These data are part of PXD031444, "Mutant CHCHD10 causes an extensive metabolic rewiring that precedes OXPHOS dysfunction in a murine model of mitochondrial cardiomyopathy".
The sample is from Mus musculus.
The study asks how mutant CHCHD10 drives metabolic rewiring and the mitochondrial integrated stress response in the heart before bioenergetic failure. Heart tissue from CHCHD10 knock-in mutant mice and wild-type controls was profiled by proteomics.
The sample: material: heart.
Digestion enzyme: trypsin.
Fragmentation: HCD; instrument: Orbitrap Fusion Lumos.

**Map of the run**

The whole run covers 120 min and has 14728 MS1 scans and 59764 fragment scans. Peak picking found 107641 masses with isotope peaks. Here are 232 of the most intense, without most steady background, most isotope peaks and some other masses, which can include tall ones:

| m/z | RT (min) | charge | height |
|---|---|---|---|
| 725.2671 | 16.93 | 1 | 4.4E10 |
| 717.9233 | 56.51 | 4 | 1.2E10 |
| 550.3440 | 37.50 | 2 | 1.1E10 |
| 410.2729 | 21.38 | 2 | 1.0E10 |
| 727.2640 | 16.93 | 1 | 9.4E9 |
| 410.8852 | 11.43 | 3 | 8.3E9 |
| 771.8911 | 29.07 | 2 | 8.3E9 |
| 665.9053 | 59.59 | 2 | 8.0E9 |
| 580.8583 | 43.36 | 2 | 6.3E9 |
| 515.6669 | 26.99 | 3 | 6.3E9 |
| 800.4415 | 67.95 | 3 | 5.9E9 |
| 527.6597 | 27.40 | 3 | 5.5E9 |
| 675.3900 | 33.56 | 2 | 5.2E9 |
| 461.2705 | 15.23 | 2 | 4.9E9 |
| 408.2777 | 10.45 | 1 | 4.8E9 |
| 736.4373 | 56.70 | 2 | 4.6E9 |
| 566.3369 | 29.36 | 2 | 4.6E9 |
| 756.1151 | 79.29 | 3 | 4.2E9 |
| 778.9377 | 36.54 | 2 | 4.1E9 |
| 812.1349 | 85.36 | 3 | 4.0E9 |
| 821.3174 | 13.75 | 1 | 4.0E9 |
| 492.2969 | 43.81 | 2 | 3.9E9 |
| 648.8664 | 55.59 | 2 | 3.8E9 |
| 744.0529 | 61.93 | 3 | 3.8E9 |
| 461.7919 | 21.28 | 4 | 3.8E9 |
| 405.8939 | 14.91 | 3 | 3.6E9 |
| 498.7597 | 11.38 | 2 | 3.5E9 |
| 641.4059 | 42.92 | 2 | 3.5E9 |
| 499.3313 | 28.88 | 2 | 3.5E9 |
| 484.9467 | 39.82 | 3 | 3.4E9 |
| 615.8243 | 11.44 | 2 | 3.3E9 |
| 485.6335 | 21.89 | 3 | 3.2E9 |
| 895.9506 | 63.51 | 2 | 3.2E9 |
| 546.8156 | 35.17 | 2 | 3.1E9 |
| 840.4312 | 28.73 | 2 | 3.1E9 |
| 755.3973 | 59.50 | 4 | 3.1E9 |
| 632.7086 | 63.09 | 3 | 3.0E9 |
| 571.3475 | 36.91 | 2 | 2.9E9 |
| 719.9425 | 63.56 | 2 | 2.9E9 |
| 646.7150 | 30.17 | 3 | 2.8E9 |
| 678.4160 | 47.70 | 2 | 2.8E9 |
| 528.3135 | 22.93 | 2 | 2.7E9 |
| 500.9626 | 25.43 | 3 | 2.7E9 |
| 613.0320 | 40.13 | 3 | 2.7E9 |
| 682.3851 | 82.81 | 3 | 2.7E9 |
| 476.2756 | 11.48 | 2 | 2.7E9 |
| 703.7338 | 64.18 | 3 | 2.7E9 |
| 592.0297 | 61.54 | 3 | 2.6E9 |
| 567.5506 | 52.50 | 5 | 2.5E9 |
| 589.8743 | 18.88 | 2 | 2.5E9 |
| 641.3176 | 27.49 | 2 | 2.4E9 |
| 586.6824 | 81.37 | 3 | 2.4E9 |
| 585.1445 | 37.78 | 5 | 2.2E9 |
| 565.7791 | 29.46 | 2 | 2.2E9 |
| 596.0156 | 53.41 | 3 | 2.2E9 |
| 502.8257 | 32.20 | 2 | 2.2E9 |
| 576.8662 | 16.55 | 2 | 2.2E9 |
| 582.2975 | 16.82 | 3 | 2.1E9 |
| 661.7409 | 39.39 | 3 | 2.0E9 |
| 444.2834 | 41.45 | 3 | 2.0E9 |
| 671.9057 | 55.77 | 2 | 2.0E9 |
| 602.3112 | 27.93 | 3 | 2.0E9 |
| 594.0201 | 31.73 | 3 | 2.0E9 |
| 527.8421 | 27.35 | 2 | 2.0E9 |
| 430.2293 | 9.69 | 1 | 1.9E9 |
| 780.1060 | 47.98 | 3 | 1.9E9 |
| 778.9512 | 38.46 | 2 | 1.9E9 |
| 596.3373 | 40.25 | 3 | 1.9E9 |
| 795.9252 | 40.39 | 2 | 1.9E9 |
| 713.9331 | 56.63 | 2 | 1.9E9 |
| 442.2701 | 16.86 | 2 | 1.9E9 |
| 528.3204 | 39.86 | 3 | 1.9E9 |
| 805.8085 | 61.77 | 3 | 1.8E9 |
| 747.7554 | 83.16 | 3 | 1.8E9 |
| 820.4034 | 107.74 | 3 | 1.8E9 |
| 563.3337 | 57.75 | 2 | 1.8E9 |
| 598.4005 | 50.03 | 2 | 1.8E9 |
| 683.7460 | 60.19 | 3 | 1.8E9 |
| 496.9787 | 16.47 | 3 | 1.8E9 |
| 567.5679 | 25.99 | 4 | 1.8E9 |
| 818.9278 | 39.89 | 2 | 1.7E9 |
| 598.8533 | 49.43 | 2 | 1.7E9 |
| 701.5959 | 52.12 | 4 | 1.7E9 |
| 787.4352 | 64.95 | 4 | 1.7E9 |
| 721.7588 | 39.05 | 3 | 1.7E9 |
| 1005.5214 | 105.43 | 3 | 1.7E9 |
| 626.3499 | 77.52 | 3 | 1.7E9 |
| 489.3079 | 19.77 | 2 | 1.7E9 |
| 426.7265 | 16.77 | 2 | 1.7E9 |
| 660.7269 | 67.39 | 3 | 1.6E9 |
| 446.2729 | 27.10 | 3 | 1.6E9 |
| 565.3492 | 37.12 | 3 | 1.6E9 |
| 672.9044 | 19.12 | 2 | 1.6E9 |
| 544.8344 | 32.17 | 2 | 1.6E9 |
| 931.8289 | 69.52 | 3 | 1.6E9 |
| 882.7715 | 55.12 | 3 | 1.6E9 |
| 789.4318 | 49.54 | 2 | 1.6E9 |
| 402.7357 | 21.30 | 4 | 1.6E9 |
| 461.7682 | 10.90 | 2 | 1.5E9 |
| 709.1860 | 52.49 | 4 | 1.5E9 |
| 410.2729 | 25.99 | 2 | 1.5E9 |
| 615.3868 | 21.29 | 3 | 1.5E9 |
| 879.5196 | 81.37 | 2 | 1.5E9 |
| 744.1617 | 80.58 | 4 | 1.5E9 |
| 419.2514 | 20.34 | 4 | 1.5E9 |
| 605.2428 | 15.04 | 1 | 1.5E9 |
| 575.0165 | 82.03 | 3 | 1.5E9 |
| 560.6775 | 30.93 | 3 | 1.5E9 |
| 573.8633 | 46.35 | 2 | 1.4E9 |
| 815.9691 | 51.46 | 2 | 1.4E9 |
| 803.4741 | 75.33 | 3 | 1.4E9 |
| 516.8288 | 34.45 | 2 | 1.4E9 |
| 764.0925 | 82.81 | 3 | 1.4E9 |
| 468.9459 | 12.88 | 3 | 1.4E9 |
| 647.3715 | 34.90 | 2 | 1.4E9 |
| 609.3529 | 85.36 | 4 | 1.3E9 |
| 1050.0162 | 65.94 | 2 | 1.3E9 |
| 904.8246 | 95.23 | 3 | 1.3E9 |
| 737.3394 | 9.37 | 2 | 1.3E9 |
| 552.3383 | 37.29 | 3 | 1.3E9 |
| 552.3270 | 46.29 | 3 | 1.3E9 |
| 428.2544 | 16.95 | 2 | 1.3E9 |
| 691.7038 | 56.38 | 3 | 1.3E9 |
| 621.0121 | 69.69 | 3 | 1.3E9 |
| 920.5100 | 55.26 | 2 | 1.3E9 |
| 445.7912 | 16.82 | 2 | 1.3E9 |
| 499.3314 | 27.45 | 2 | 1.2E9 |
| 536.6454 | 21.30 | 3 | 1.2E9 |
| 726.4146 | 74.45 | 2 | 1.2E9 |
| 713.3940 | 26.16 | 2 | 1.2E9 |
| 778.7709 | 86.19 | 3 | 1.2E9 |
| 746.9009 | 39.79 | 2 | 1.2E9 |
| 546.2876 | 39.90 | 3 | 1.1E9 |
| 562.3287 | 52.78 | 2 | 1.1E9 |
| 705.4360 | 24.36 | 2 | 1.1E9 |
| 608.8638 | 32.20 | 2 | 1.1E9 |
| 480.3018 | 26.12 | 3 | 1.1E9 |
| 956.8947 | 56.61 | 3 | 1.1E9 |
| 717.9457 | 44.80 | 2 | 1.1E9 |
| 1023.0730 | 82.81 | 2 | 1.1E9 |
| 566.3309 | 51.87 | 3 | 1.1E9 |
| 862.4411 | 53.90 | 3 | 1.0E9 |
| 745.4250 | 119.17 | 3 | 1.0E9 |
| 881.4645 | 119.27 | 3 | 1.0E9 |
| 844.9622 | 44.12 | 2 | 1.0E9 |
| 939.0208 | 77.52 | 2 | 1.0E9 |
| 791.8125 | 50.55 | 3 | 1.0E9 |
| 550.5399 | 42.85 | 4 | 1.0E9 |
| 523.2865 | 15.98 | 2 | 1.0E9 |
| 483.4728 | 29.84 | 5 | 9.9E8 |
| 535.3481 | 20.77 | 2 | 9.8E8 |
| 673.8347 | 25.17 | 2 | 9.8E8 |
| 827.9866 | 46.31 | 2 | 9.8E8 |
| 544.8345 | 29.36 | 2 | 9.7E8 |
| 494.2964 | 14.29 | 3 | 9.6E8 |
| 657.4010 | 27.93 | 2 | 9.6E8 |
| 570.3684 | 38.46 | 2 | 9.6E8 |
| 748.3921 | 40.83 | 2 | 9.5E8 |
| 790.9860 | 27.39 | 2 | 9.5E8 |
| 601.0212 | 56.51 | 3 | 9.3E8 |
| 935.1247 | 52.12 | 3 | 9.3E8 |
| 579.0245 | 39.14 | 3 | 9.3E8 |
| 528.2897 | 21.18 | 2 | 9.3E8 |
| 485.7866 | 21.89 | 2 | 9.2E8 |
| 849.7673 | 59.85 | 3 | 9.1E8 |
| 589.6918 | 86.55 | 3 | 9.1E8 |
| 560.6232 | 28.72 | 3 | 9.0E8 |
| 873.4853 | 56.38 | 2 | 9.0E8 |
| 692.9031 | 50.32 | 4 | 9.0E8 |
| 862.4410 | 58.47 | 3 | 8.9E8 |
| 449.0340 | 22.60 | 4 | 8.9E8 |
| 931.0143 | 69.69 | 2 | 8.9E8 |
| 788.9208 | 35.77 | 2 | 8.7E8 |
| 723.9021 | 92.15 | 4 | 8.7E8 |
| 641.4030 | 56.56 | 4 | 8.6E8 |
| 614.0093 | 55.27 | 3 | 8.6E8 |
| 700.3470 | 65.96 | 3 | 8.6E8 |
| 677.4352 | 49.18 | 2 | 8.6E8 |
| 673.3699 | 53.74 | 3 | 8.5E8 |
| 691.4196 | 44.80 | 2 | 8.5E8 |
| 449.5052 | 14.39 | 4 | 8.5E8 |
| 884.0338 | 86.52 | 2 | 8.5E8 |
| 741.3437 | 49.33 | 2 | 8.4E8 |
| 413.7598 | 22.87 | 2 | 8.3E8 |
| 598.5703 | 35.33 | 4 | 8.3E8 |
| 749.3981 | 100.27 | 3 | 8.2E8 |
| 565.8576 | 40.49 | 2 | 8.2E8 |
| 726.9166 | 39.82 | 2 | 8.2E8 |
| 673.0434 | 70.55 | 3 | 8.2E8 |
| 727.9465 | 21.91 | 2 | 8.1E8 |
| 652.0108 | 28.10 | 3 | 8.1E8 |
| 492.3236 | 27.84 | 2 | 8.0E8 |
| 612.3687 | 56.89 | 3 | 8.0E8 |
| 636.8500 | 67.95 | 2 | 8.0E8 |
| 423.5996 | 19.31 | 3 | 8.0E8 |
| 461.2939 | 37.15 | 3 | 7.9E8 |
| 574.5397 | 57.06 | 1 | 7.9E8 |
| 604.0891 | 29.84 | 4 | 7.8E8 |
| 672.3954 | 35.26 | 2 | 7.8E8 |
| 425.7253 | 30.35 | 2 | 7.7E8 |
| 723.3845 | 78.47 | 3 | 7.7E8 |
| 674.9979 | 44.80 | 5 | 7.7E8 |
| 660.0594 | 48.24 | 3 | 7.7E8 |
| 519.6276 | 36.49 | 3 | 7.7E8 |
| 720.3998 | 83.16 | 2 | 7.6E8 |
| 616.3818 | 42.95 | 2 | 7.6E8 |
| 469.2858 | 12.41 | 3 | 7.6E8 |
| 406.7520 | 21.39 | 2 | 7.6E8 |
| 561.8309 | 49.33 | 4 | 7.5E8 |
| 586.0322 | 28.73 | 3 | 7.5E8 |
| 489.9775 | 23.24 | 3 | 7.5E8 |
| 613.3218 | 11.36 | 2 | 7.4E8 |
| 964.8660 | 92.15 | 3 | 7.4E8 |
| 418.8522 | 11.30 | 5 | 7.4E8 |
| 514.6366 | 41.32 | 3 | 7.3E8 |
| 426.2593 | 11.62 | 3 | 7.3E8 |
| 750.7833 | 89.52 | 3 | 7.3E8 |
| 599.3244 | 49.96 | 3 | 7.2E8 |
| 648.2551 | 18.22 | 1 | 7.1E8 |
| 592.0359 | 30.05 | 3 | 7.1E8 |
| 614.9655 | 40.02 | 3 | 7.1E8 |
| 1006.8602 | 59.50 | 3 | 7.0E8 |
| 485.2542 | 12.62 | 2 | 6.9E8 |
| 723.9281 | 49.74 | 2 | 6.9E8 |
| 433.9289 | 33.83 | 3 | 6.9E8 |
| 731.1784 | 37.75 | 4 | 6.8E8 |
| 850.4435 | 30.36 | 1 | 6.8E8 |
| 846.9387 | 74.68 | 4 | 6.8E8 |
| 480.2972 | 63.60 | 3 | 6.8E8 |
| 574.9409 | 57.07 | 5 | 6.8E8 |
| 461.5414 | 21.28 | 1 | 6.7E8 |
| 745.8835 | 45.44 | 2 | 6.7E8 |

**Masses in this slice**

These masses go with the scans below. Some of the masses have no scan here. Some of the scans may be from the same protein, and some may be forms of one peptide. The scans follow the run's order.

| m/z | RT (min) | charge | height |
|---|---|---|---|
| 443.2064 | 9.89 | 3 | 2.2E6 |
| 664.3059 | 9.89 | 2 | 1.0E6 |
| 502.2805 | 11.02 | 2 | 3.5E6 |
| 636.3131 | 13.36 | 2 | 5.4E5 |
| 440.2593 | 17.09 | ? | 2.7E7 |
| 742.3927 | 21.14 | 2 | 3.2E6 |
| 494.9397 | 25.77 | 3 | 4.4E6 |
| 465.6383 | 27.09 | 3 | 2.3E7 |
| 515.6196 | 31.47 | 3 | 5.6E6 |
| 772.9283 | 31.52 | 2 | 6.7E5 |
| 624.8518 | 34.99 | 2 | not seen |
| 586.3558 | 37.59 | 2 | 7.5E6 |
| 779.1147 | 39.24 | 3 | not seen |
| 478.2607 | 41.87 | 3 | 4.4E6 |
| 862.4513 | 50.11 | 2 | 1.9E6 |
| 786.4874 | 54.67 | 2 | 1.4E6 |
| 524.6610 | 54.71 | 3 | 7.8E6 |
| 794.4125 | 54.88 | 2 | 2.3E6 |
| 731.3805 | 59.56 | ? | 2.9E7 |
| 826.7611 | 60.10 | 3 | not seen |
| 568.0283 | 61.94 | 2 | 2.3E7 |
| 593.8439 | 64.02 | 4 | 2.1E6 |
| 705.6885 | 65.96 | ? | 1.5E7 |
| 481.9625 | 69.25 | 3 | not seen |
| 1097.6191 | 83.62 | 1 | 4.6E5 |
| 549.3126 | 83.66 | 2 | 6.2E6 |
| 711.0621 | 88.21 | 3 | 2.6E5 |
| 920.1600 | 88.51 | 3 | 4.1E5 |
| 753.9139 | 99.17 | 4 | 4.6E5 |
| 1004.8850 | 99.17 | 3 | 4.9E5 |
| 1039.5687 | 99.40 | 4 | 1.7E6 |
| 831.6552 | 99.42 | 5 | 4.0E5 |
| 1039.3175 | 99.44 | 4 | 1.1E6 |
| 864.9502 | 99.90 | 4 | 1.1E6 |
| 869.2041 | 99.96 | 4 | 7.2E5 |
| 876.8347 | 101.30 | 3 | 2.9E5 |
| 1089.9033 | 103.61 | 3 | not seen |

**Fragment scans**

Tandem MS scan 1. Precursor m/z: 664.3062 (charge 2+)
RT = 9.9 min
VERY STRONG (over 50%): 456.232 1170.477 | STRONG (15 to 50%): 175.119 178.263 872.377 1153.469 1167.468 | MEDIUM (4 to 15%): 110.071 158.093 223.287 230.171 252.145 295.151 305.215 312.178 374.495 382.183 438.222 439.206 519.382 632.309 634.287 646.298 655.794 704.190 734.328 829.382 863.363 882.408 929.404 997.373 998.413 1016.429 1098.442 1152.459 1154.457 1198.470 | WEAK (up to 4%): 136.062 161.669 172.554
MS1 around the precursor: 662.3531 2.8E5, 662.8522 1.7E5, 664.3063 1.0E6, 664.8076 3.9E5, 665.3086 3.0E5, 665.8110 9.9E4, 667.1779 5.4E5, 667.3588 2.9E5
What each peak is: 110.071 imm. H; 158.093 y(1)-NH3; 175.119 y(1); 295.151 y(2)-NH3; 305.215 tag ion; 312.178 y(2); 382.183 y(3)-NH3; 438.222 y(4)-H2O; 439.206 y(4)-NH3; 456.232 y(4); 655.794 prec-NH3++; 734.328 y(6); 863.363 y(7); 872.377 b(4); 929.404 b(5); 998.413 b(6)-H2O; 1016.429 b(6)
Match: [+304.2071]-C[+57.0215]EYDGSHR
Confidence: 0.99
From: Prolow-density lipoprotein receptor-related protein 1 (Lrp1, Q91ZX7)

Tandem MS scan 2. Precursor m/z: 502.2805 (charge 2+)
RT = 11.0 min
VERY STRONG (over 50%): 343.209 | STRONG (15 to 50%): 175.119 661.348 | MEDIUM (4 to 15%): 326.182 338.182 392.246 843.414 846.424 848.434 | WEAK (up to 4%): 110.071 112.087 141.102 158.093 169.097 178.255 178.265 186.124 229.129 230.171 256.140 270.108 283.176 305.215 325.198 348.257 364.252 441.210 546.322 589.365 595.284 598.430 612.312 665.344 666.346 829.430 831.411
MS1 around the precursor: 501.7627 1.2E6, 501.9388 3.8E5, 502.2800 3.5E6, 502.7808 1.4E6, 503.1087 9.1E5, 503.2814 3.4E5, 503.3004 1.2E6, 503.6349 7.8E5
What each peak is: 112.087 imm. R-NH3; 141.102 int(PA-CO); 158.093 y(1)-NH3; 169.097 int(PA); 175.119 y(1); 229.129 y(2)-NH3; 270.108 int(PGD); 305.215 tag ion; 325.198 y(3)-H2O; 326.182 y(3)-NH3; 343.209 y(3); 364.252 a(1); 392.246 b(1); 441.210 y(4)-NH3; 546.322 b(3); 595.284 y(6)-NH3; 612.312 y(6); 661.348 b(4); 829.430 b(6)
Match: [+304.2071]-SPGDPAR
Confidence: 0.90
From: Tubulin polymerization-promoting protein (Tppp, Q7TQD2)

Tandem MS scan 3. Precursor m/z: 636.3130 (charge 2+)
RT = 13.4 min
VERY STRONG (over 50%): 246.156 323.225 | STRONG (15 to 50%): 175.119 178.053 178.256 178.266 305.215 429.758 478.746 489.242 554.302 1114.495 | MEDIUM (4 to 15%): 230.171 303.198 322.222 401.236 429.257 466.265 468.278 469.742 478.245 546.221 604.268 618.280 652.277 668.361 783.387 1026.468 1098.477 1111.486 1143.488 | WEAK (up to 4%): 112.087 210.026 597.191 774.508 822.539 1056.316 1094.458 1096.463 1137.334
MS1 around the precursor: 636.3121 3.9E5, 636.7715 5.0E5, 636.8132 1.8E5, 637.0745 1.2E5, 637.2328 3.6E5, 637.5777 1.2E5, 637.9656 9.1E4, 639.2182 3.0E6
What each peak is: 112.087 imm. R-NH3; 175.119 y(1); 246.156 y(2); 305.215 tag ion; 468.278 b(1); 489.242 y(4); 604.268 y(5); 668.361 b(3); 783.387 b(4); 1026.468 b(6)
Match: [+304.2071]-YAEDQDAR
Confidence: 0.99
From: E3 ubiquitin-protein ligase Praja-1 (Pja1, O55176)

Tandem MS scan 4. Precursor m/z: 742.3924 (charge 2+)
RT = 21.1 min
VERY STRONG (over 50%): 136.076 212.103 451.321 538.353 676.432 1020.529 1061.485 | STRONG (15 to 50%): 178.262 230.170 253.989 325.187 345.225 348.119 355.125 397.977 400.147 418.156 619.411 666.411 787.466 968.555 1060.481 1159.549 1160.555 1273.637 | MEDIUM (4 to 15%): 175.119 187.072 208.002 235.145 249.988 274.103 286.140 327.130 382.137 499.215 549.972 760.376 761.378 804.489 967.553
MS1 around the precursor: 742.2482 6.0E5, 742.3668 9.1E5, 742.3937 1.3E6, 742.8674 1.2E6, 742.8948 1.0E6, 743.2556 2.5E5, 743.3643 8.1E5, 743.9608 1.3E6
What each peak is: 136.076 imm. Y; 274.103 int(SGE); 286.140 int(GEV); 400.147 b(5)-H2O; 418.156 b(5); 451.321 y(1); 499.215 b(6)-H2O; 619.411 y(3); 676.432 y(4); 787.466 y(5)-NH3; 804.489 y(5); 967.553 y(6)
Match: SGSGEVYQGPAK[+304.2071]
Confidence: 0.99
From: Peroxisomal multifunctional enzyme type 2 (Hsd17b4, P51660)

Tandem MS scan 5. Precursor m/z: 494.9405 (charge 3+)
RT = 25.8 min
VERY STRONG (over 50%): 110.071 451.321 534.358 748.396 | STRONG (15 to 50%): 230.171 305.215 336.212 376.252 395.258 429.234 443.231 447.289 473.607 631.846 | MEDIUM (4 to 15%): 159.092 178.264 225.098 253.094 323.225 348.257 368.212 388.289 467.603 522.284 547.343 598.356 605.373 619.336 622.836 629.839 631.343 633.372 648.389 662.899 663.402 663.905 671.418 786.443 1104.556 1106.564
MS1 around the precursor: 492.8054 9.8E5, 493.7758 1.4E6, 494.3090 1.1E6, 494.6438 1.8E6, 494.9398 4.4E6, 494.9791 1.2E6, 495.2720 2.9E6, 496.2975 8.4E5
What each peak is: 110.071 imm. H; 159.092 imm. W; 225.098 int(DH-CO); 253.094 int(DH); 305.215 tag ion; 336.212 y(3)-CH4SO++; 348.257 a(1); 368.212 y(3)++; 376.252 b(1); 443.231 b(5)++; 447.289 b(2); 451.321 y(1); 473.607 prec-CH4SO+++; 534.358 y(2)-CH4SO; 598.356 y(2); 605.373 a(3); 633.372 b(3); 671.418 y(3)-CH4SO; 748.396 b(4); 786.443 y(4)-CH4SO
Match: [+304.2071]-AAWDHM[+15.9949]K[+304.2071]
Confidence: 0.99
From: Peroxisomal multifunctional enzyme type 2 (Hsd17b4, P51660)

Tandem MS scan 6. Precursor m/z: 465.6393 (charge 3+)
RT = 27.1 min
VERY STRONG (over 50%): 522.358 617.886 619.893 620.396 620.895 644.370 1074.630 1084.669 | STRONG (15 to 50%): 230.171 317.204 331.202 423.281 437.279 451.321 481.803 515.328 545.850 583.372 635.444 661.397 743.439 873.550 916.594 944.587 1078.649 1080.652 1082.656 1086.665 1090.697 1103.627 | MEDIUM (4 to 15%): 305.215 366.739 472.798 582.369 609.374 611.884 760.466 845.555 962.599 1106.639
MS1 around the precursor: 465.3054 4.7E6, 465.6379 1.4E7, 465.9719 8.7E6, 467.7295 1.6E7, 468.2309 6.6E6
What each peak is: 305.215 tag ion; 331.202 b(3)++; 437.279 b(5)++; 451.321 y(1); 472.798 b(6)++; 515.328 b(2)-NH3; 522.358 y(2); 635.444 y(3); 644.370 b(3)-NH3; 661.397 b(3); 743.439 b(4)-NH3; 760.466 b(4); 845.555 a(5); 873.550 b(5); 916.594 a(6); 944.587 b(6)
Match: [+304.2071]-RAEVLAK[+304.2071]
Confidence: 0.75
Next best: [+304.2071]-RAEVIAK[+304.2071] (confidence 0.20)
These differ only by I and L, which have the same mass.
From: Delta-1-pyrroline-5-carboxylate dehydrogenase, mitochondrial (Aldh4a1, Q8CHT0) (or a close relative)

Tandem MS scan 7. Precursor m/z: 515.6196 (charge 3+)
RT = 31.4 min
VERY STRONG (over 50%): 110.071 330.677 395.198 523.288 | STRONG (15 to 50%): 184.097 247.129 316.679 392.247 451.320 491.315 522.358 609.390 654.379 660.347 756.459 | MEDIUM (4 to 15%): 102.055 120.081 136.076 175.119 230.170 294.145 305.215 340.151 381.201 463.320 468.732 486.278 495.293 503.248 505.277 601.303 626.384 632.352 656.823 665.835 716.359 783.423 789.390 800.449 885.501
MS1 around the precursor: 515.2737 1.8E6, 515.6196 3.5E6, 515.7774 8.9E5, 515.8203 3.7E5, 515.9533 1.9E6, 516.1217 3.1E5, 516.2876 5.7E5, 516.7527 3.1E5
What each peak is: 102.055 imm. E; 110.071 imm. H; 120.081 imm. F; 305.215 tag ion; 330.677 b(3)++; 392.247 b(1); 395.198 b(4)++; 451.320 y(1); 468.732 b(5)++; 495.293 a(2); 503.248 b(6)-H2O++; 505.277 b(2)-H2O; 522.358 y(2); 523.288 b(2); 609.390 y(3); 632.352 a(3); 660.347 b(3); 756.459 y(4); 789.390 b(4); 885.501 y(5)
Match: [+304.2071]-SMHEFSAK[+304.2071]
Confidence: 0.99
From: Phospholipid hydroperoxide glutathione peroxidase GPX4 (Gpx4, O70325)

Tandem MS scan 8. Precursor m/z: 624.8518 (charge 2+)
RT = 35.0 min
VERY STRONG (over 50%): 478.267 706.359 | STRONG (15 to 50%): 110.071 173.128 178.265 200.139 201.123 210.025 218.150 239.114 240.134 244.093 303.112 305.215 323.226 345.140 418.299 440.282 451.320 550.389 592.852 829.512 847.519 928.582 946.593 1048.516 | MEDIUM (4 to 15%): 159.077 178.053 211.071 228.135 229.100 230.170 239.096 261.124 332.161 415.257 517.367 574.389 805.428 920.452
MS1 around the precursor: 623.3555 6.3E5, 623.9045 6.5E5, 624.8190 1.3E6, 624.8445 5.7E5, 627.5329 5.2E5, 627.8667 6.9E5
What each peak is: 110.071 imm. H; 228.135 int(VGA); 239.114 y(2)-CH4SO; 303.112 y(2); 305.215 tag ion; 418.299 b(1); 517.367 b(2); 574.389 b(3); 592.852 prec-CH4SO++; 829.512 b(6)-H2O; 847.519 b(6); 928.582 b(7)-H2O; 946.593 b(7)
Match: [+304.2071]-LVGATTVHM[+15.9949]
Confidence: 0.98
From: D-glutamate cyclase, mitochondrial (Dglucy, Q8BH86)

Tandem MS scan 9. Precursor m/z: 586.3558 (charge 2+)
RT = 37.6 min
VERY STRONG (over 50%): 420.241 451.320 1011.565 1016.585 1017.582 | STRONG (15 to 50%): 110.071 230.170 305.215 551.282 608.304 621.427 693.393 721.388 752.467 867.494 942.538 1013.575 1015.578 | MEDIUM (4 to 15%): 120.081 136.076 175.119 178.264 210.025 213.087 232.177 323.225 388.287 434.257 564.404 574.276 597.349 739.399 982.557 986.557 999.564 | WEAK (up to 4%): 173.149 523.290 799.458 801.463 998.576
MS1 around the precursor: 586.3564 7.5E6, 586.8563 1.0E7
What each peak is: none
Match: unknown

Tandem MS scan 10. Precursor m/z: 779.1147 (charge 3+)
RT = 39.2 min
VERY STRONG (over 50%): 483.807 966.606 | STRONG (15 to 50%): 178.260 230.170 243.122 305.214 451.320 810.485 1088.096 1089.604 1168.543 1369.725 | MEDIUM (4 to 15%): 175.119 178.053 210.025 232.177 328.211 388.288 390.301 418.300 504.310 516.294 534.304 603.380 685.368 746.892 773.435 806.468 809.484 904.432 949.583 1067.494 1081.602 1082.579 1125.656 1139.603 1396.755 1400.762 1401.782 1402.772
What each peak is: 305.214 tag ion; 451.320 y(1); 483.807 y(5)++; 516.294 int(PYVR); 685.368 b(6)++; 773.435 prec-NH3+++; 949.583 y(5)-NH3; 966.606 y(5); 1125.656 b(4); 1369.725 b(6)
Match: [+304.2071]-C[+57.0215]LK[+304.2071]DEDPYVRK[+304.2071]
Confidence: 0.90
From: AP-2 complex subunit beta (Ap2b1, Q9DBG3) (or a close relative)

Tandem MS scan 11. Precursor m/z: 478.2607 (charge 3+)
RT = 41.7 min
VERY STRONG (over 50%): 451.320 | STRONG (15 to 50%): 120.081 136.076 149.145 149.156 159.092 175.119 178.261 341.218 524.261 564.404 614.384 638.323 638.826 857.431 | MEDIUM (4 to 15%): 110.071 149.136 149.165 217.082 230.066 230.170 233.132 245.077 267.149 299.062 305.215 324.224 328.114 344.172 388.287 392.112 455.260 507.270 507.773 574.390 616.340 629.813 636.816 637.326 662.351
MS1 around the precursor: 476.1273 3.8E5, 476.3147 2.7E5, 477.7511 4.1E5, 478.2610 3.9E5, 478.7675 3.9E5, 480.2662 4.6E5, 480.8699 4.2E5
What each peak is: 136.076 imm. Y; 159.092 imm. W; 175.119 y(1); 305.215 tag ion; 344.172 y(2)-NH3; 455.260 b(5)++; 507.270 y(7)++; 507.773 y(7)++ isotope; 524.261 y(3); 616.340 b(3)-NH3; 857.431 y(6)
Match: [+304.2071]-DRGYIYWR
Confidence: 0.99
From: AP-2 complex subunit beta (Ap2b1, Q9DBG3) (or a close relative)

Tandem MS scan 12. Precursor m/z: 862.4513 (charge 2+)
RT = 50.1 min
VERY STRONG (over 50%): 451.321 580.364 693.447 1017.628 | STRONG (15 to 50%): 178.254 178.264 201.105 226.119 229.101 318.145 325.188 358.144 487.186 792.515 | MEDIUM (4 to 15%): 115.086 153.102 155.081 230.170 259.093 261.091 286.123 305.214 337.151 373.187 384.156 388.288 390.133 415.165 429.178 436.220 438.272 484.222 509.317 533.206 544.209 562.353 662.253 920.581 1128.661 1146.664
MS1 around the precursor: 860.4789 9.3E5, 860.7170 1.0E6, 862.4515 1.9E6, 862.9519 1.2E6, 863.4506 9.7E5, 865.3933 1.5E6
What each peak is: 155.081 int(GP); 201.105 int(PM-CO); 226.119 int(PQ); 229.101 int(PM); 259.093 int(EE); 261.091 int(ME); 286.123 int(GPM); 305.214 tag ion; 318.145 b(3); 325.188 int(PQV); 358.144 int(PME); 390.133 int(MEE); 415.165 int(GPME); 438.272 int(PQVI); 451.321 y(1); 487.186 int(PMEE); 509.317 y(6)++; 562.353 y(2)-H2O; 580.364 y(2); 693.447 y(3); 792.515 y(4); 920.581 y(5); 1017.628 y(6); 1128.661 y(7)-H2O; 1146.664 y(7)
Match: YGPMEEPQVIEK[+304.2071]
Confidence: 0.99
From: Phospholipid hydroperoxide glutathione peroxidase GPX4 (Gpx4, O70325)

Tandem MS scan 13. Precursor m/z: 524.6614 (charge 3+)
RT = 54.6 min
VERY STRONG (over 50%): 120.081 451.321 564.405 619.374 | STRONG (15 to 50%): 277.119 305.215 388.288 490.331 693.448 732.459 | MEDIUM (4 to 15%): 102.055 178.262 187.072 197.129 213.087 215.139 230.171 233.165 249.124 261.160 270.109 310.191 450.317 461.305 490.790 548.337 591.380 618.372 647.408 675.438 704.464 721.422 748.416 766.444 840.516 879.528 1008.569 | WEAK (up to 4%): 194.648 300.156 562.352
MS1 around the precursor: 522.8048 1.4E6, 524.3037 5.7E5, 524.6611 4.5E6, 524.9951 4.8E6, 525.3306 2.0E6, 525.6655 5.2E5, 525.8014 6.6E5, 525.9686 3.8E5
What each peak is: 102.055 imm. E; 120.081 imm. F; 187.072 int(GE); 233.165 int(IF-CO); 249.124 int(FE-CO); 261.160 int(IF); 277.119 int(FE); 300.156 int(GEI); 305.215 tag ion; 310.191 b(3)++; 451.321 y(1); 490.331 b(2); 564.405 y(2); 591.380 a(3); 619.374 b(3); 675.438 y(3)-H2O; 693.448 y(3); 704.464 a(4); 732.459 b(4); 840.516 y(4); 879.528 b(5); 1008.569 b(6)
Match: K[+304.2071]GEIFELK[+304.2071]
Confidence: 0.80
Next best: [+304.2071]-KGEIFELK[+304.2071] (confidence 0.15)
The peaks do not settle the modification site.
From: AP-2 complex subunit beta (Ap2b1, Q9DBG3) (or a close relative)

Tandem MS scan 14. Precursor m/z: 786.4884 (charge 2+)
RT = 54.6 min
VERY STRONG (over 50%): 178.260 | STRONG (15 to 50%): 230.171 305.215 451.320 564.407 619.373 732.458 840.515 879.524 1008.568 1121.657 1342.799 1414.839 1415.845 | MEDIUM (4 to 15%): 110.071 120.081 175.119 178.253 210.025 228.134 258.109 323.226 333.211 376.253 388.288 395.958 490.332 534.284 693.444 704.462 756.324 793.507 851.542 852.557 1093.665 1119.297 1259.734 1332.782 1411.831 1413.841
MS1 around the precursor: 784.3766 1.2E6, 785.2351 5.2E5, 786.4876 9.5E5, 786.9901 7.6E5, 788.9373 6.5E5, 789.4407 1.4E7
What each peak is: 120.081 imm. F; 305.215 tag ion; 451.320 y(1); 490.332 b(2); 564.407 y(2); 619.373 b(3); 693.444 y(3); 704.462 a(4); 732.458 b(4); 840.515 y(4); 879.524 b(5); 1008.568 b(6); 1093.665 a(7); 1121.657 b(7)
Match: K[+304.2071]GEIFELK[+304.2071]
Confidence: 0.65
Next best: [+304.2071]-KGEIFELK[+304.2071] (confidence 0.20)
The peaks do not settle the modification site.
From: AP-2 complex subunit beta (Ap2b1, Q9DBG3) (or a close relative)

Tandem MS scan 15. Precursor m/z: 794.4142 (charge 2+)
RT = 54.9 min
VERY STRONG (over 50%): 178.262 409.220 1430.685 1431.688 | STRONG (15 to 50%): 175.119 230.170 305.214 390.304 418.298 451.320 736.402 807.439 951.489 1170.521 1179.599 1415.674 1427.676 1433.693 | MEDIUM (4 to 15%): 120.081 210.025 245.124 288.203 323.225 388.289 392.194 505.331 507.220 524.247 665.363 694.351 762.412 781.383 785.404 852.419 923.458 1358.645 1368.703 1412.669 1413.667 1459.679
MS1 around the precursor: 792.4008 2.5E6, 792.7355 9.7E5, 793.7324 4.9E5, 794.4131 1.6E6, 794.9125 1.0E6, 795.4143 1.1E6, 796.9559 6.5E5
What each peak is: 120.081 imm. F; 175.119 y(1); 245.124 y(2)-NH3; 305.214 tag ion; 390.304 a(1); 392.194 y(3)-NH3; 409.220 y(3); 418.298 b(1); 505.331 b(2); 507.220 y(4)-NH3; 524.247 y(4); 665.363 b(3); 694.351 y(6); 736.402 b(4); 781.383 y(7); 785.404 prec-H2O++; 807.439 b(5); 852.419 y(8); 923.458 y(9); 951.489 b(7); 1170.521 y(11); 1179.599 b(9)
Match: [+304.2071]-LSC[+57.0215]AASGIDFSR
Confidence: 0.99
From: a variant or close relative of Igh protein (Igh, Q4V9Z4)

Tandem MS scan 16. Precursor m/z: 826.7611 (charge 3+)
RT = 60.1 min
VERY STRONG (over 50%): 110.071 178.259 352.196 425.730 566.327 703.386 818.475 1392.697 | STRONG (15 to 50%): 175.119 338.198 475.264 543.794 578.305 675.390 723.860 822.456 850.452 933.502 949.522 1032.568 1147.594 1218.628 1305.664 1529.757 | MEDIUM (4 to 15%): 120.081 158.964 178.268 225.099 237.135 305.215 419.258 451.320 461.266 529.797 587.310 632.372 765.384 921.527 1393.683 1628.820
What each peak is: 110.071 imm. H; 120.081 imm. F; 175.119 y(1); 225.099 int(HS); 237.135 int(VH); 305.215 tag ion; 352.196 b(3)++; 419.258 b(1); 425.730 b(4)++; 475.264 b(5)++; 543.794 b(6)++; 566.327 b(2); 578.305 b(7)-H2O++; 587.310 b(7)++; 632.372 y(6); 675.390 a(3); 703.386 b(3); 723.860 b(10)++; 765.384 y(15)++; 818.475 y(8); 822.456 a(4); 850.452 b(4); 921.527 a(5); 933.502 y(9); 949.522 b(5); 1032.568 y(10); 1147.594 y(11); 1218.628 y(12); 1305.664 y(13); 1392.697 y(14); 1529.757 y(15); 1628.820 y(16)
Match: [+304.2071]-NFHFVHSSADVDSVVSGTLR
Confidence: 0.99
From: Delta-1-pyrroline-5-carboxylate dehydrogenase, mitochondrial (Aldh4a1, Q8CHT0)

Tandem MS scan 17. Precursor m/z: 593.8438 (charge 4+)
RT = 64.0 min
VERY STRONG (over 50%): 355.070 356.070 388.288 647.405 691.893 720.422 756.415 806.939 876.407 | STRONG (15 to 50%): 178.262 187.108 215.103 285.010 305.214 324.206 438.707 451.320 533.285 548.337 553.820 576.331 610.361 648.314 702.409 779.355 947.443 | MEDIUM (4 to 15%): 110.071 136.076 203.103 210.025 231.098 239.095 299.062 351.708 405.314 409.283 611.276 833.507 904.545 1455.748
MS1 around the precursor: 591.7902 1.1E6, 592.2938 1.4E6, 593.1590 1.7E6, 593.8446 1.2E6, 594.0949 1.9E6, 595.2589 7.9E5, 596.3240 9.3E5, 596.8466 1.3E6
What each peak is: 136.076 imm. Y; 187.108 a(2); 215.103 b(2); 305.214 tag ion; 324.206 b(3)++; 409.283 y(4)++; 451.320 y(1); 553.820 y(6)++; 610.361 y(7)++; 647.405 b(3); 691.893 y(8)++; 756.415 y(9)++; 806.939 y(10)++
Match: VDK[+304.2071]ITEYLC[+57.0215]EPLRK[+304.2071]
Confidence: 0.99
From: AP-2 complex subunit beta (Ap2b1, Q9DBG3) (or a close relative)

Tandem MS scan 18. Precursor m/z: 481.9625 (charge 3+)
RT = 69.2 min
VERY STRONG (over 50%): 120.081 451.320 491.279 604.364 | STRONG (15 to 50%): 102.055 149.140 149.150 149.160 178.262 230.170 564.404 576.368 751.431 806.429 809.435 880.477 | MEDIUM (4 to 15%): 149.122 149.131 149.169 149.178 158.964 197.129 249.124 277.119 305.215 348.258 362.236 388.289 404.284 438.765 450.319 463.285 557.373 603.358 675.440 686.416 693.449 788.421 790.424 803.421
What each peak is: 102.055 imm. E; 120.081 imm. F; 249.124 int(FE-CO); 277.119 int(FE); 305.215 tag ion; 362.236 b(1); 451.320 y(1); 463.285 a(2); 491.279 b(2); 564.404 y(2); 576.368 a(3); 604.364 b(3); 675.440 y(3)-H2O; 693.449 y(3); 751.431 b(4); 880.477 b(5)
Match: [+304.2071]-GEIFELK[+304.2071]
Confidence: 0.99
From: AP-2 complex subunit beta (Ap2b1, Q9DBG3) (or a close relative)

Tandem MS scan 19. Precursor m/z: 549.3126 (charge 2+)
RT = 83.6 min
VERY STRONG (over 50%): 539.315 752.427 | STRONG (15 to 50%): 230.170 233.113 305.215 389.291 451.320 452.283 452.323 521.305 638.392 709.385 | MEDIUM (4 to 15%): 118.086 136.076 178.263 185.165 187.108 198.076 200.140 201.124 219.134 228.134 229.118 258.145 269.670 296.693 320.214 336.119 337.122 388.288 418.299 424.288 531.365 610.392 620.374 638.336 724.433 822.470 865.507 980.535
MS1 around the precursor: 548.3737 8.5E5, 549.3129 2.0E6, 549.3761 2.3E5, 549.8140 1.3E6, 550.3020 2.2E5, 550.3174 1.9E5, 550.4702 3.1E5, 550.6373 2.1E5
What each peak is: 201.124 y(2)-H2O; 219.134 y(2); 258.145 y(3)-H2O; 305.215 tag ion; 424.288 a(1); 452.283 b(1); 709.385 b(4); 822.470 b(5)
Match: [+304.2071]-FGEALGSL
Confidence: 0.99
From: Phosphatidylserine decarboxylase proenzyme, mitochondrial (Pisd, Q8BSF4)

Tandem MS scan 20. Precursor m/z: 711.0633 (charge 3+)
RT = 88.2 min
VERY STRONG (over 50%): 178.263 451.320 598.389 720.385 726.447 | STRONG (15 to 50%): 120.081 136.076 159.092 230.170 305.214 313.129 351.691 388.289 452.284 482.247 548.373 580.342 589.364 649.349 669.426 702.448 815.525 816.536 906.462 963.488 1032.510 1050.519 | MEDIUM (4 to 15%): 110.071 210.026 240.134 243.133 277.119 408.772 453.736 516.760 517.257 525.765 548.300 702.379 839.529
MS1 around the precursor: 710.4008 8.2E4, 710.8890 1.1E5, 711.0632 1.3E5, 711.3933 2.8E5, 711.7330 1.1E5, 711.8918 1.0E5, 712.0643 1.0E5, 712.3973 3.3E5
What each peak is: 120.081 imm. F; 159.092 imm. W; 243.133 int(LE); 305.214 tag ion; 451.320 y(1); 598.389 y(2); 649.349 b(3); 669.426 y(3); 702.379 b(4)-H2O; 720.385 b(4); 726.447 y(4); 839.529 y(5); 906.462 b(5); 963.488 b(6); 1032.510 b(7)-H2O; 1050.519 b(7)
Match: [+304.2071]-QESAWGSLELGAFK[+304.2071]
Confidence: 0.99
From: Peroxisomal ATPase PEX1 (Pex1, Q5BL07)

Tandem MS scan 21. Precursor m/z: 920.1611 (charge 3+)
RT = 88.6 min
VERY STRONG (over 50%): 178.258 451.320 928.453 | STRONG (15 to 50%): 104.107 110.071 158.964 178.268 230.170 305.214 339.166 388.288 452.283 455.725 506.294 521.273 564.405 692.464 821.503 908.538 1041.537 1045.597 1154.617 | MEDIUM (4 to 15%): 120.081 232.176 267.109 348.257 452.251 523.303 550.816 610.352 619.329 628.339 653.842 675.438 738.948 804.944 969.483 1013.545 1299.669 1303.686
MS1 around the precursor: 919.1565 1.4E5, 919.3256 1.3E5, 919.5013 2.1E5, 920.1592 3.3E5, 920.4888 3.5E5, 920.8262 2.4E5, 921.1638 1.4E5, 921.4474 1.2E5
What each peak is: 110.071 imm. H; 120.081 imm. F; 267.109 int(EH); 305.214 tag ion; 451.320 y(1); 452.283 b(1); 523.303 y(6)++; 564.405 y(2); 610.352 b(3); 675.438 y(3)-NH3; 692.464 y(3); 821.503 y(4); 908.538 y(5); 928.453 b(6); 969.483 b(15)++; 1013.545 a(7); 1041.537 b(7); 1045.597 y(6); 1154.617 b(8); 1303.686 y(8)
Match: [+304.2071]-FGTC[+57.0215]TGILTSLEEHSEQLK[+304.2071]
Confidence: 0.99
From: D-glutamate cyclase, mitochondrial (Dglucy, Q8BH86)

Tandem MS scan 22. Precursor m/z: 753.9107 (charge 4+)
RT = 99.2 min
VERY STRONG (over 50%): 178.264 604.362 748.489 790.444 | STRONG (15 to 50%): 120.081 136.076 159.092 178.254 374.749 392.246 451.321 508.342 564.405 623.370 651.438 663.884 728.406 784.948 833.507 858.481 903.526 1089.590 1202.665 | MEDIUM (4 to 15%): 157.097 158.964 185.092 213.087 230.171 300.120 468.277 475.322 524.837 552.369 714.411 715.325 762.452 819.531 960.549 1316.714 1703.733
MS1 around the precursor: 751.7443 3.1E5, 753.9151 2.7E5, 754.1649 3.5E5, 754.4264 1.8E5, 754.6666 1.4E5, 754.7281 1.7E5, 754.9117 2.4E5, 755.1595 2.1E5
What each peak is: 136.076 imm. Y; 157.097 int(PS-CO); 159.092 imm. W; 185.092 int(PS); 213.087 int(PD); 300.120 int(PDS); 374.749 y(4)++; 451.321 y(1); 475.322 b(2); 564.405 y(2); 604.362 b(3); 651.438 y(3); 748.489 y(4); 762.452 a(4); 790.444 b(4); 819.531 y(5); 903.526 b(5); 960.549 b(6); 1089.590 b(7); 1202.665 b(8); 1316.714 b(9)
Match: [+304.2071]-GLEWIGEINPDSSTINYAPSLK[+304.2071]
Confidence: 0.99
From: Igh protein (Igh, Q4V9Z4)

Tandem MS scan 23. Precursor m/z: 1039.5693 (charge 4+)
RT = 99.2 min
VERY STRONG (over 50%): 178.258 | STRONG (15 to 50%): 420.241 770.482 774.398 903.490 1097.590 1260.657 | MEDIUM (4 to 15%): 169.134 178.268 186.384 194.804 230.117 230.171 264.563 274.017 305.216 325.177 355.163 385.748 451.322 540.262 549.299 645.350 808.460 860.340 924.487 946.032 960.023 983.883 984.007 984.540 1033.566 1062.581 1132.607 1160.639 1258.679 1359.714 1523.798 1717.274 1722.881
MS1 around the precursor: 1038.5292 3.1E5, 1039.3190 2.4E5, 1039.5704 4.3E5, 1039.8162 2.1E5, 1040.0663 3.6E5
What each peak is: 305.216 tag ion; 355.163 int(PQE); 385.748 y(3)++; 420.241 b(1); 549.299 y(6)++; 645.350 b(3); 770.482 y(3); 774.398 b(4); 903.490 b(10)++; 960.023 b(11)++; 984.540 b(6); 1033.566 b(12)++; 1097.590 y(6); 1258.679 b(17)-NH3++; 1260.657 y(7); 1359.714 y(8); 1722.881 y(11)
Match: [+304.2071]-DPQEPIMK[+304.2071]EEIFGPVLTVYVYPDDK[+304.2071]YR with an M+1 precursor
Confidence: 0.90
From: Delta-1-pyrroline-5-carboxylate dehydrogenase, mitochondrial (Aldh4a1, Q8CHT0)

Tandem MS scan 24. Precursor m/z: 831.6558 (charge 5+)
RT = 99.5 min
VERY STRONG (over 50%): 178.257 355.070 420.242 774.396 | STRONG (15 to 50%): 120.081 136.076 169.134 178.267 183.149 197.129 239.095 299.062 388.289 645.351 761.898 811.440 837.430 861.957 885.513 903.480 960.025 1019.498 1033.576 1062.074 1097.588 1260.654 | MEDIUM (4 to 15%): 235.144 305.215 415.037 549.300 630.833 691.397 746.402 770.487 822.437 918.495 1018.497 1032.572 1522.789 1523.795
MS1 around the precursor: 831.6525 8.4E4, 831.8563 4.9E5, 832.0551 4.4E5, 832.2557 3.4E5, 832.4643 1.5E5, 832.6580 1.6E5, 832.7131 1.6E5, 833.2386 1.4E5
What each peak is: 120.081 imm. F; 136.076 imm. Y; 169.134 int(PV-CO); 197.129 int(PV); 305.215 tag ion; 420.242 b(1); 549.300 y(6)++; 630.833 y(7)++; 645.351 b(3); 691.397 int(K[+304.2071]EE); 746.402 a(4); 761.898 y(9)++; 770.487 y(3); 774.396 b(4); 811.440 y(10)++; 822.437 int(MK[+304.2071]EE); 861.957 y(11)++; 885.513 y(4); 903.480 b(10)++; 918.495 y(12)++; 960.025 b(11)++; 1032.572 int(PIMK[+304.2071]EE); 1062.074 b(13)++; 1097.588 y(6); 1260.654 y(7); 1522.789 y(9); 1523.795 y(9) isotope
Match: [+304.2071]-DPQEPIMK[+304.2071]EEIFGPVLTVYVYPDDK[+304.2071]YR
Confidence: 0.99
From: Delta-1-pyrroline-5-carboxylate dehydrogenase, mitochondrial (Aldh4a1, Q8CHT0)

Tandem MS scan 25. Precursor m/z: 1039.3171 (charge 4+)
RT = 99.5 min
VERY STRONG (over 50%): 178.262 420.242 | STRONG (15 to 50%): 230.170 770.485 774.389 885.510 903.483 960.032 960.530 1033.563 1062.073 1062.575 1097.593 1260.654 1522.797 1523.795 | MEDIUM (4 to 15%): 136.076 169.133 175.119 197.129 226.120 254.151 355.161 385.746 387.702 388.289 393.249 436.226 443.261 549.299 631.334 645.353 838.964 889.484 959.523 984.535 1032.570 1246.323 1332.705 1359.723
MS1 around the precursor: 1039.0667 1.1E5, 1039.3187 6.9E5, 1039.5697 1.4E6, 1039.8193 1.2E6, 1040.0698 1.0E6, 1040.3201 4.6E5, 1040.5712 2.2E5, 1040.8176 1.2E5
Same neutral mass as scan 24, in a different charge state and at about the same time. The peaks in common include scan 24's b(11)++, b(13)++, y(3), y(4), y(6), y(6)++, y(7) and y(9).
What each peak is: 136.076 imm. Y; 169.133 int(PV-CO); 175.119 y(1); 197.129 int(PV); 226.120 int(PQ); 254.151 int(GPV); 355.161 int(PQE); 385.746 y(3)++; 420.242 b(1); 443.261 y(4)++; 549.299 y(6)++; 645.353 b(3); 770.485 y(3); 774.389 b(4); 838.964 b(9)++; 885.510 y(4); 903.483 b(10)++; 959.523 y(13)-NH3++; 960.032 b(11)++; 960.530 b(11)++ isotope; 984.535 b(6); 1032.570 int(PIMK[+304.2071]EE); 1033.563 b(12)++; 1062.073 b(13)++; 1062.575 b(13)++ isotope; 1097.593 y(6); 1260.654 y(7); 1359.723 y(8); 1522.797 y(9); 1523.795 y(9) isotope
Match: [+304.2071]-DPQEPIMK[+304.2071]EEIFGPVLTVYVYPDDK[+304.2071]YR
Confidence: 0.99
From: Delta-1-pyrroline-5-carboxylate dehydrogenase, mitochondrial (Aldh4a1, Q8CHT0)

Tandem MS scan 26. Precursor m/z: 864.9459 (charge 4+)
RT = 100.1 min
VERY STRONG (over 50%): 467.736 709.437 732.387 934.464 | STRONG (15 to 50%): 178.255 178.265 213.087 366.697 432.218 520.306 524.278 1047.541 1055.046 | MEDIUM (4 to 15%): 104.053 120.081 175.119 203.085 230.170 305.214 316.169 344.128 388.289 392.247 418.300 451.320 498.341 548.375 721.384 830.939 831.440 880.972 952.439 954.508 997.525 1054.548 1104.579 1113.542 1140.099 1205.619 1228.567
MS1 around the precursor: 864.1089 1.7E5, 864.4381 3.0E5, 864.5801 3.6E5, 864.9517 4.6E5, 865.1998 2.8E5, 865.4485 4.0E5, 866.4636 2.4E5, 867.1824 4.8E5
What each peak is: 104.053 imm. M; 120.081 imm. F; 175.119 y(1); 203.085 int(MA); 213.087 int(PD); 305.214 tag ion; 316.169 int(MAI); 344.128 int(PDM); 392.247 b(1); 498.341 y(4); 520.306 b(2); 709.437 y(6); 732.387 b(4); 830.939 y(11)++; 934.464 b(6); 997.525 y(14)++; 1047.541 b(7); 1055.046 y(15)++; 1104.579 y(16)++; 1113.542 y(9); 1140.099 y(17)++; 1205.619 y(18)++; 1228.567 y(10)
Match: [+304.2071]-SQPDMAIMAVN[+0.9840]SFVK[+304.2071]DC[+57.0215]EDPNPLIR
Confidence: 0.85
Next best: [+304.2071]-SQPDMAIMAVNSFVK[+304.2071]DC[+57.0215]EDPNPLIR with an M+1 precursor (confidence 0.10)
Deamidation and a 13C precursor both add about 1 Da.
From: AP-2 complex subunit beta (Ap2b1, Q9DBG3)

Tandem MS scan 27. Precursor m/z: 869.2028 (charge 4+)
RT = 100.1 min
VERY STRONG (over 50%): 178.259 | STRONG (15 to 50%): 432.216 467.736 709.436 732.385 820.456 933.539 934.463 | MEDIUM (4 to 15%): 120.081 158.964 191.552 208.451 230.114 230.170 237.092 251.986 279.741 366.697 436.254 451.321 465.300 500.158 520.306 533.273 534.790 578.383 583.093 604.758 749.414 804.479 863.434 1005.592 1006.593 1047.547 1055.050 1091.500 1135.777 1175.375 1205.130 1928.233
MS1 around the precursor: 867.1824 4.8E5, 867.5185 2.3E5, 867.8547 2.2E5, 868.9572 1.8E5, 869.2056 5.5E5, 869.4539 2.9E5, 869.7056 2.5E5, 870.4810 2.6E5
What each peak is: 120.081 imm. F; 520.306 b(2); 709.436 y(6); 732.385 b(4); 863.434 b(5); 934.463 b(6); 1047.547 b(7)
Match: [+304.2071]-SQPDMAIM[+15.9949]AVNSFVK[+304.2071]DC[+57.0215]EDPNPLIR with an M+2 precursor
Confidence: 0.80
Next best: [+304.2071]-SQPDMAIM[+15.9949]AVN[+0.9840]SFVK[+304.2071]DC[+57.0215]EDPNPLIR with an M+1 precursor (confidence 0.05)
Deamidation and a 13C precursor both add about 1 Da.
From: AP-2 complex subunit beta (Ap2b1, Q9DBG3)

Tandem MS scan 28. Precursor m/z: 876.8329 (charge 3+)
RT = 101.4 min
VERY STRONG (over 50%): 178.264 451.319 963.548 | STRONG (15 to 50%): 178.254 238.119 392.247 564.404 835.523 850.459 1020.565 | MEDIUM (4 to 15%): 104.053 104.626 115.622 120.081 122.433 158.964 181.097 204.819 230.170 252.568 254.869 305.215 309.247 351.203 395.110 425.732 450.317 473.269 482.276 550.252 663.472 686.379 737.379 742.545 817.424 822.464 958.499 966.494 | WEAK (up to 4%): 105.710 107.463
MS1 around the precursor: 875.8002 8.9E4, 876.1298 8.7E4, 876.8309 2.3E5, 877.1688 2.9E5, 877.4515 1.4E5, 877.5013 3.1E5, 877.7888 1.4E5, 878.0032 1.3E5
What each peak is: 305.215 tag ion; 392.247 b(1); 451.319 y(1); 564.404 y(2); 663.472 y(3); 737.379 b(5); 822.464 a(6); 835.523 y(5); 850.459 b(6); 963.548 b(7); 1020.565 b(8)
Match: [+304.2071]-SSNSGLLGPTLYAEVGDVIK[+304.2071]
Confidence: 0.90
From: Coagulation factor V (F5, O88783)

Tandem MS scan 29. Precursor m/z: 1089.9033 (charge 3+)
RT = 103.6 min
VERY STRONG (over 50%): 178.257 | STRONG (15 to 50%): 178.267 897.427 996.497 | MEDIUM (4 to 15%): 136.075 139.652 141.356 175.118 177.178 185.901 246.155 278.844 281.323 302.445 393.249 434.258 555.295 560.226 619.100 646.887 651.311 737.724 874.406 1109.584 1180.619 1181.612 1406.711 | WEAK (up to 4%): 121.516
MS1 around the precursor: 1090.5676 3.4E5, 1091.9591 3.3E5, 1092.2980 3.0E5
What each peak is: 136.075 imm. Y; 175.118 y(1); 246.155 y(2); 434.258 b(1); 651.311 y(5); 897.427 b(5); 996.497 b(6); 1109.584 b(7); 1180.619 b(8); 1181.612 b(8) isotope
Match: [+304.2071]-EQGYDVIAYLANIGQK[+304.2071]EDFEEAR with an M+1 precursor
Confidence: 0.90
From: Argininosuccinate synthase (Ass1, P16460)

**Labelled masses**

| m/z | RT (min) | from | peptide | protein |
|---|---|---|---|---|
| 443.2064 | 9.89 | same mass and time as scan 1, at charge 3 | [+304.2071]-C[+57.0215]EYDGSHR | Lrp1 |
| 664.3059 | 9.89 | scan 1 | [+304.2071]-C[+57.0215]EYDGSHR | Lrp1 |
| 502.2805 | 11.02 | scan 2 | [+304.2071]-SPGDPAR | Tppp |
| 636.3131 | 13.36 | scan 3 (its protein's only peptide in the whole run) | [+304.2071]-YAEDQDAR | Pja1 (rests on one peptide) |
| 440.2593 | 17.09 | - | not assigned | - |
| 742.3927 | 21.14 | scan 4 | SGSGEVYQGPAK[+304.2071] | Hsd17b4 |
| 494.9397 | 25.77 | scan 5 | [+304.2071]-AAWDHM[+15.9949]K[+304.2071] | Hsd17b4 |
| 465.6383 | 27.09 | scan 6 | [+304.2071]-RAEVLAK[+304.2071] (I or L uncertain) | Aldh4a1 (or a close relative) |
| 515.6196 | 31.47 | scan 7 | [+304.2071]-SMHEFSAK[+304.2071] | Gpx4 |
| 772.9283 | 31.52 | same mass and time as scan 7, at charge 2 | [+304.2071]-SMHEFSAK[+304.2071] | Gpx4 |
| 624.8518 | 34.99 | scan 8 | [+304.2071]-LVGATTVHM[+15.9949] | Dglucy |
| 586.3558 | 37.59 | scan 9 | not assigned | - |
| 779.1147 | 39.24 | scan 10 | [+304.2071]-C[+57.0215]LK[+304.2071]DEDPYVRK[+304.2071] | Ap2b1 (or a close relative) |
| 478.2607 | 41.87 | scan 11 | [+304.2071]-DRGYIYWR | Ap2b1 (or a close relative) |
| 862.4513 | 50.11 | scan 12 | YGPMEEPQVIEK[+304.2071] | Gpx4 |
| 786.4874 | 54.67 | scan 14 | K[+304.2071]GEIFELK[+304.2071] (site uncertain) | Ap2b1 (or a close relative) |
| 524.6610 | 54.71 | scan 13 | K[+304.2071]GEIFELK[+304.2071] (site uncertain) | Ap2b1 (or a close relative) |
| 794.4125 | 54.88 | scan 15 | [+304.2071]-LSC[+57.0215]AASGIDFSR | a variant or close relative of Igh |
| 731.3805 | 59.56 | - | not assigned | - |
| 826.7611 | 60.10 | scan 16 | [+304.2071]-NFHFVHSSADVDSVVSGTLR | Aldh4a1 |
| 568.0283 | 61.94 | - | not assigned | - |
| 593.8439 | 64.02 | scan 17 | VDK[+304.2071]ITEYLC[+57.0215]EPLRK[+304.2071] | Ap2b1 (or a close relative) |
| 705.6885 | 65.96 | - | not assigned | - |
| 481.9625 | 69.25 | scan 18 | [+304.2071]-GEIFELK[+304.2071] | Ap2b1 (or a close relative) |
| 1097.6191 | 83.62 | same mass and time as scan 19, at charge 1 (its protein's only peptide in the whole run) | [+304.2071]-FGEALGSL | Pisd (rests on one peptide) |
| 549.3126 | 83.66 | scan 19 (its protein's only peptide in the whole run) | [+304.2071]-FGEALGSL | Pisd (rests on one peptide) |
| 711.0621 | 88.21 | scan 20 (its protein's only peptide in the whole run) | [+304.2071]-QESAWGSLELGAFK[+304.2071] | Pex1 (rests on one peptide) |
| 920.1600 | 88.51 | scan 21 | [+304.2071]-FGTC[+57.0215]TGILTSLEEHSEQLK[+304.2071] | Dglucy |
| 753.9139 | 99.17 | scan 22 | [+304.2071]-GLEWIGEINPDSSTINYAPSLK[+304.2071] | Igh |
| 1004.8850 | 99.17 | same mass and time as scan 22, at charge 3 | [+304.2071]-GLEWIGEINPDSSTINYAPSLK[+304.2071] | Igh |
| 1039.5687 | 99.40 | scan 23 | [+304.2071]-DPQEPIMK[+304.2071]EEIFGPVLTVYVYPDDK[+304.2071]YR with an M+1 precursor | Aldh4a1 |
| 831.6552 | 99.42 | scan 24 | [+304.2071]-DPQEPIMK[+304.2071]EEIFGPVLTVYVYPDDK[+304.2071]YR | Aldh4a1 |
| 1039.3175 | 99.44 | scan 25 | [+304.2071]-DPQEPIMK[+304.2071]EEIFGPVLTVYVYPDDK[+304.2071]YR | Aldh4a1 |
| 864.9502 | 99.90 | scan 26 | [+304.2071]-SQPDMAIMAVN[+0.9840]SFVK[+304.2071]DC[+57.0215]EDPNPLIR | Ap2b1 |
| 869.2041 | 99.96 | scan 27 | [+304.2071]-SQPDMAIM[+15.9949]AVNSFVK[+304.2071]DC[+57.0215]EDPNPLIR with an M+2 precursor (uncertain) | Ap2b1 |
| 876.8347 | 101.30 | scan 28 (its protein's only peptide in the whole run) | [+304.2071]-SSNSGLLGPTLYAEVGDVIK[+304.2071] | F5 (rests on one peptide) |
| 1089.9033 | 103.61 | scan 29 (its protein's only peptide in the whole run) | [+304.2071]-EQGYDVIAYLANIGQK[+304.2071]EDFEEAR with an M+1 precursor | Ass1 (rests on one peptide) |

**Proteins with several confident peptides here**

- Scans 4 and 5: 2 peptides of Peroxisomal multifunctional enzyme type 2 (Hsd17b4, P51660). These scans cover residues 133-139 and 669-680 of its 735 residues.
- Scans 6, 16, 23, 24 and 25: 3 peptides of Delta-1-pyrroline-5-carboxylate dehydrogenase, mitochondrial (Aldh4a1, Q8CHT0). These scans cover residues 139-145, 318-337 and 437-463 of its 562 residues. 1 of the peptides could also come from a close relative.
- Scans 7 and 12: 2 peptides of Phospholipid hydroperoxide glutathione peroxidase GPX4 (Gpx4, O70325). These scans cover residues 40-47 and 180-191 of its 197 residues.
- Scans 8 and 21: 2 peptides of D-glutamate cyclase, mitochondrial (Dglucy, Q8BH86). These scans cover residues 94-112 and 609-617 of its 617 residues.
- Scans 10, 11, 13, 14, 17, 18, 26 and 27: 6 peptides of AP-2 complex subunit beta (Ap2b1, Q9DBG3). These scans cover residues 12-19, 79-103, 115-139 and 521-528 of its 937 residues. 5 of the peptides could also come from a close relative.
- Scans 15 and 22: 2 peptides of Igh protein (Igh, Q4V9Z4) or of its close relatives.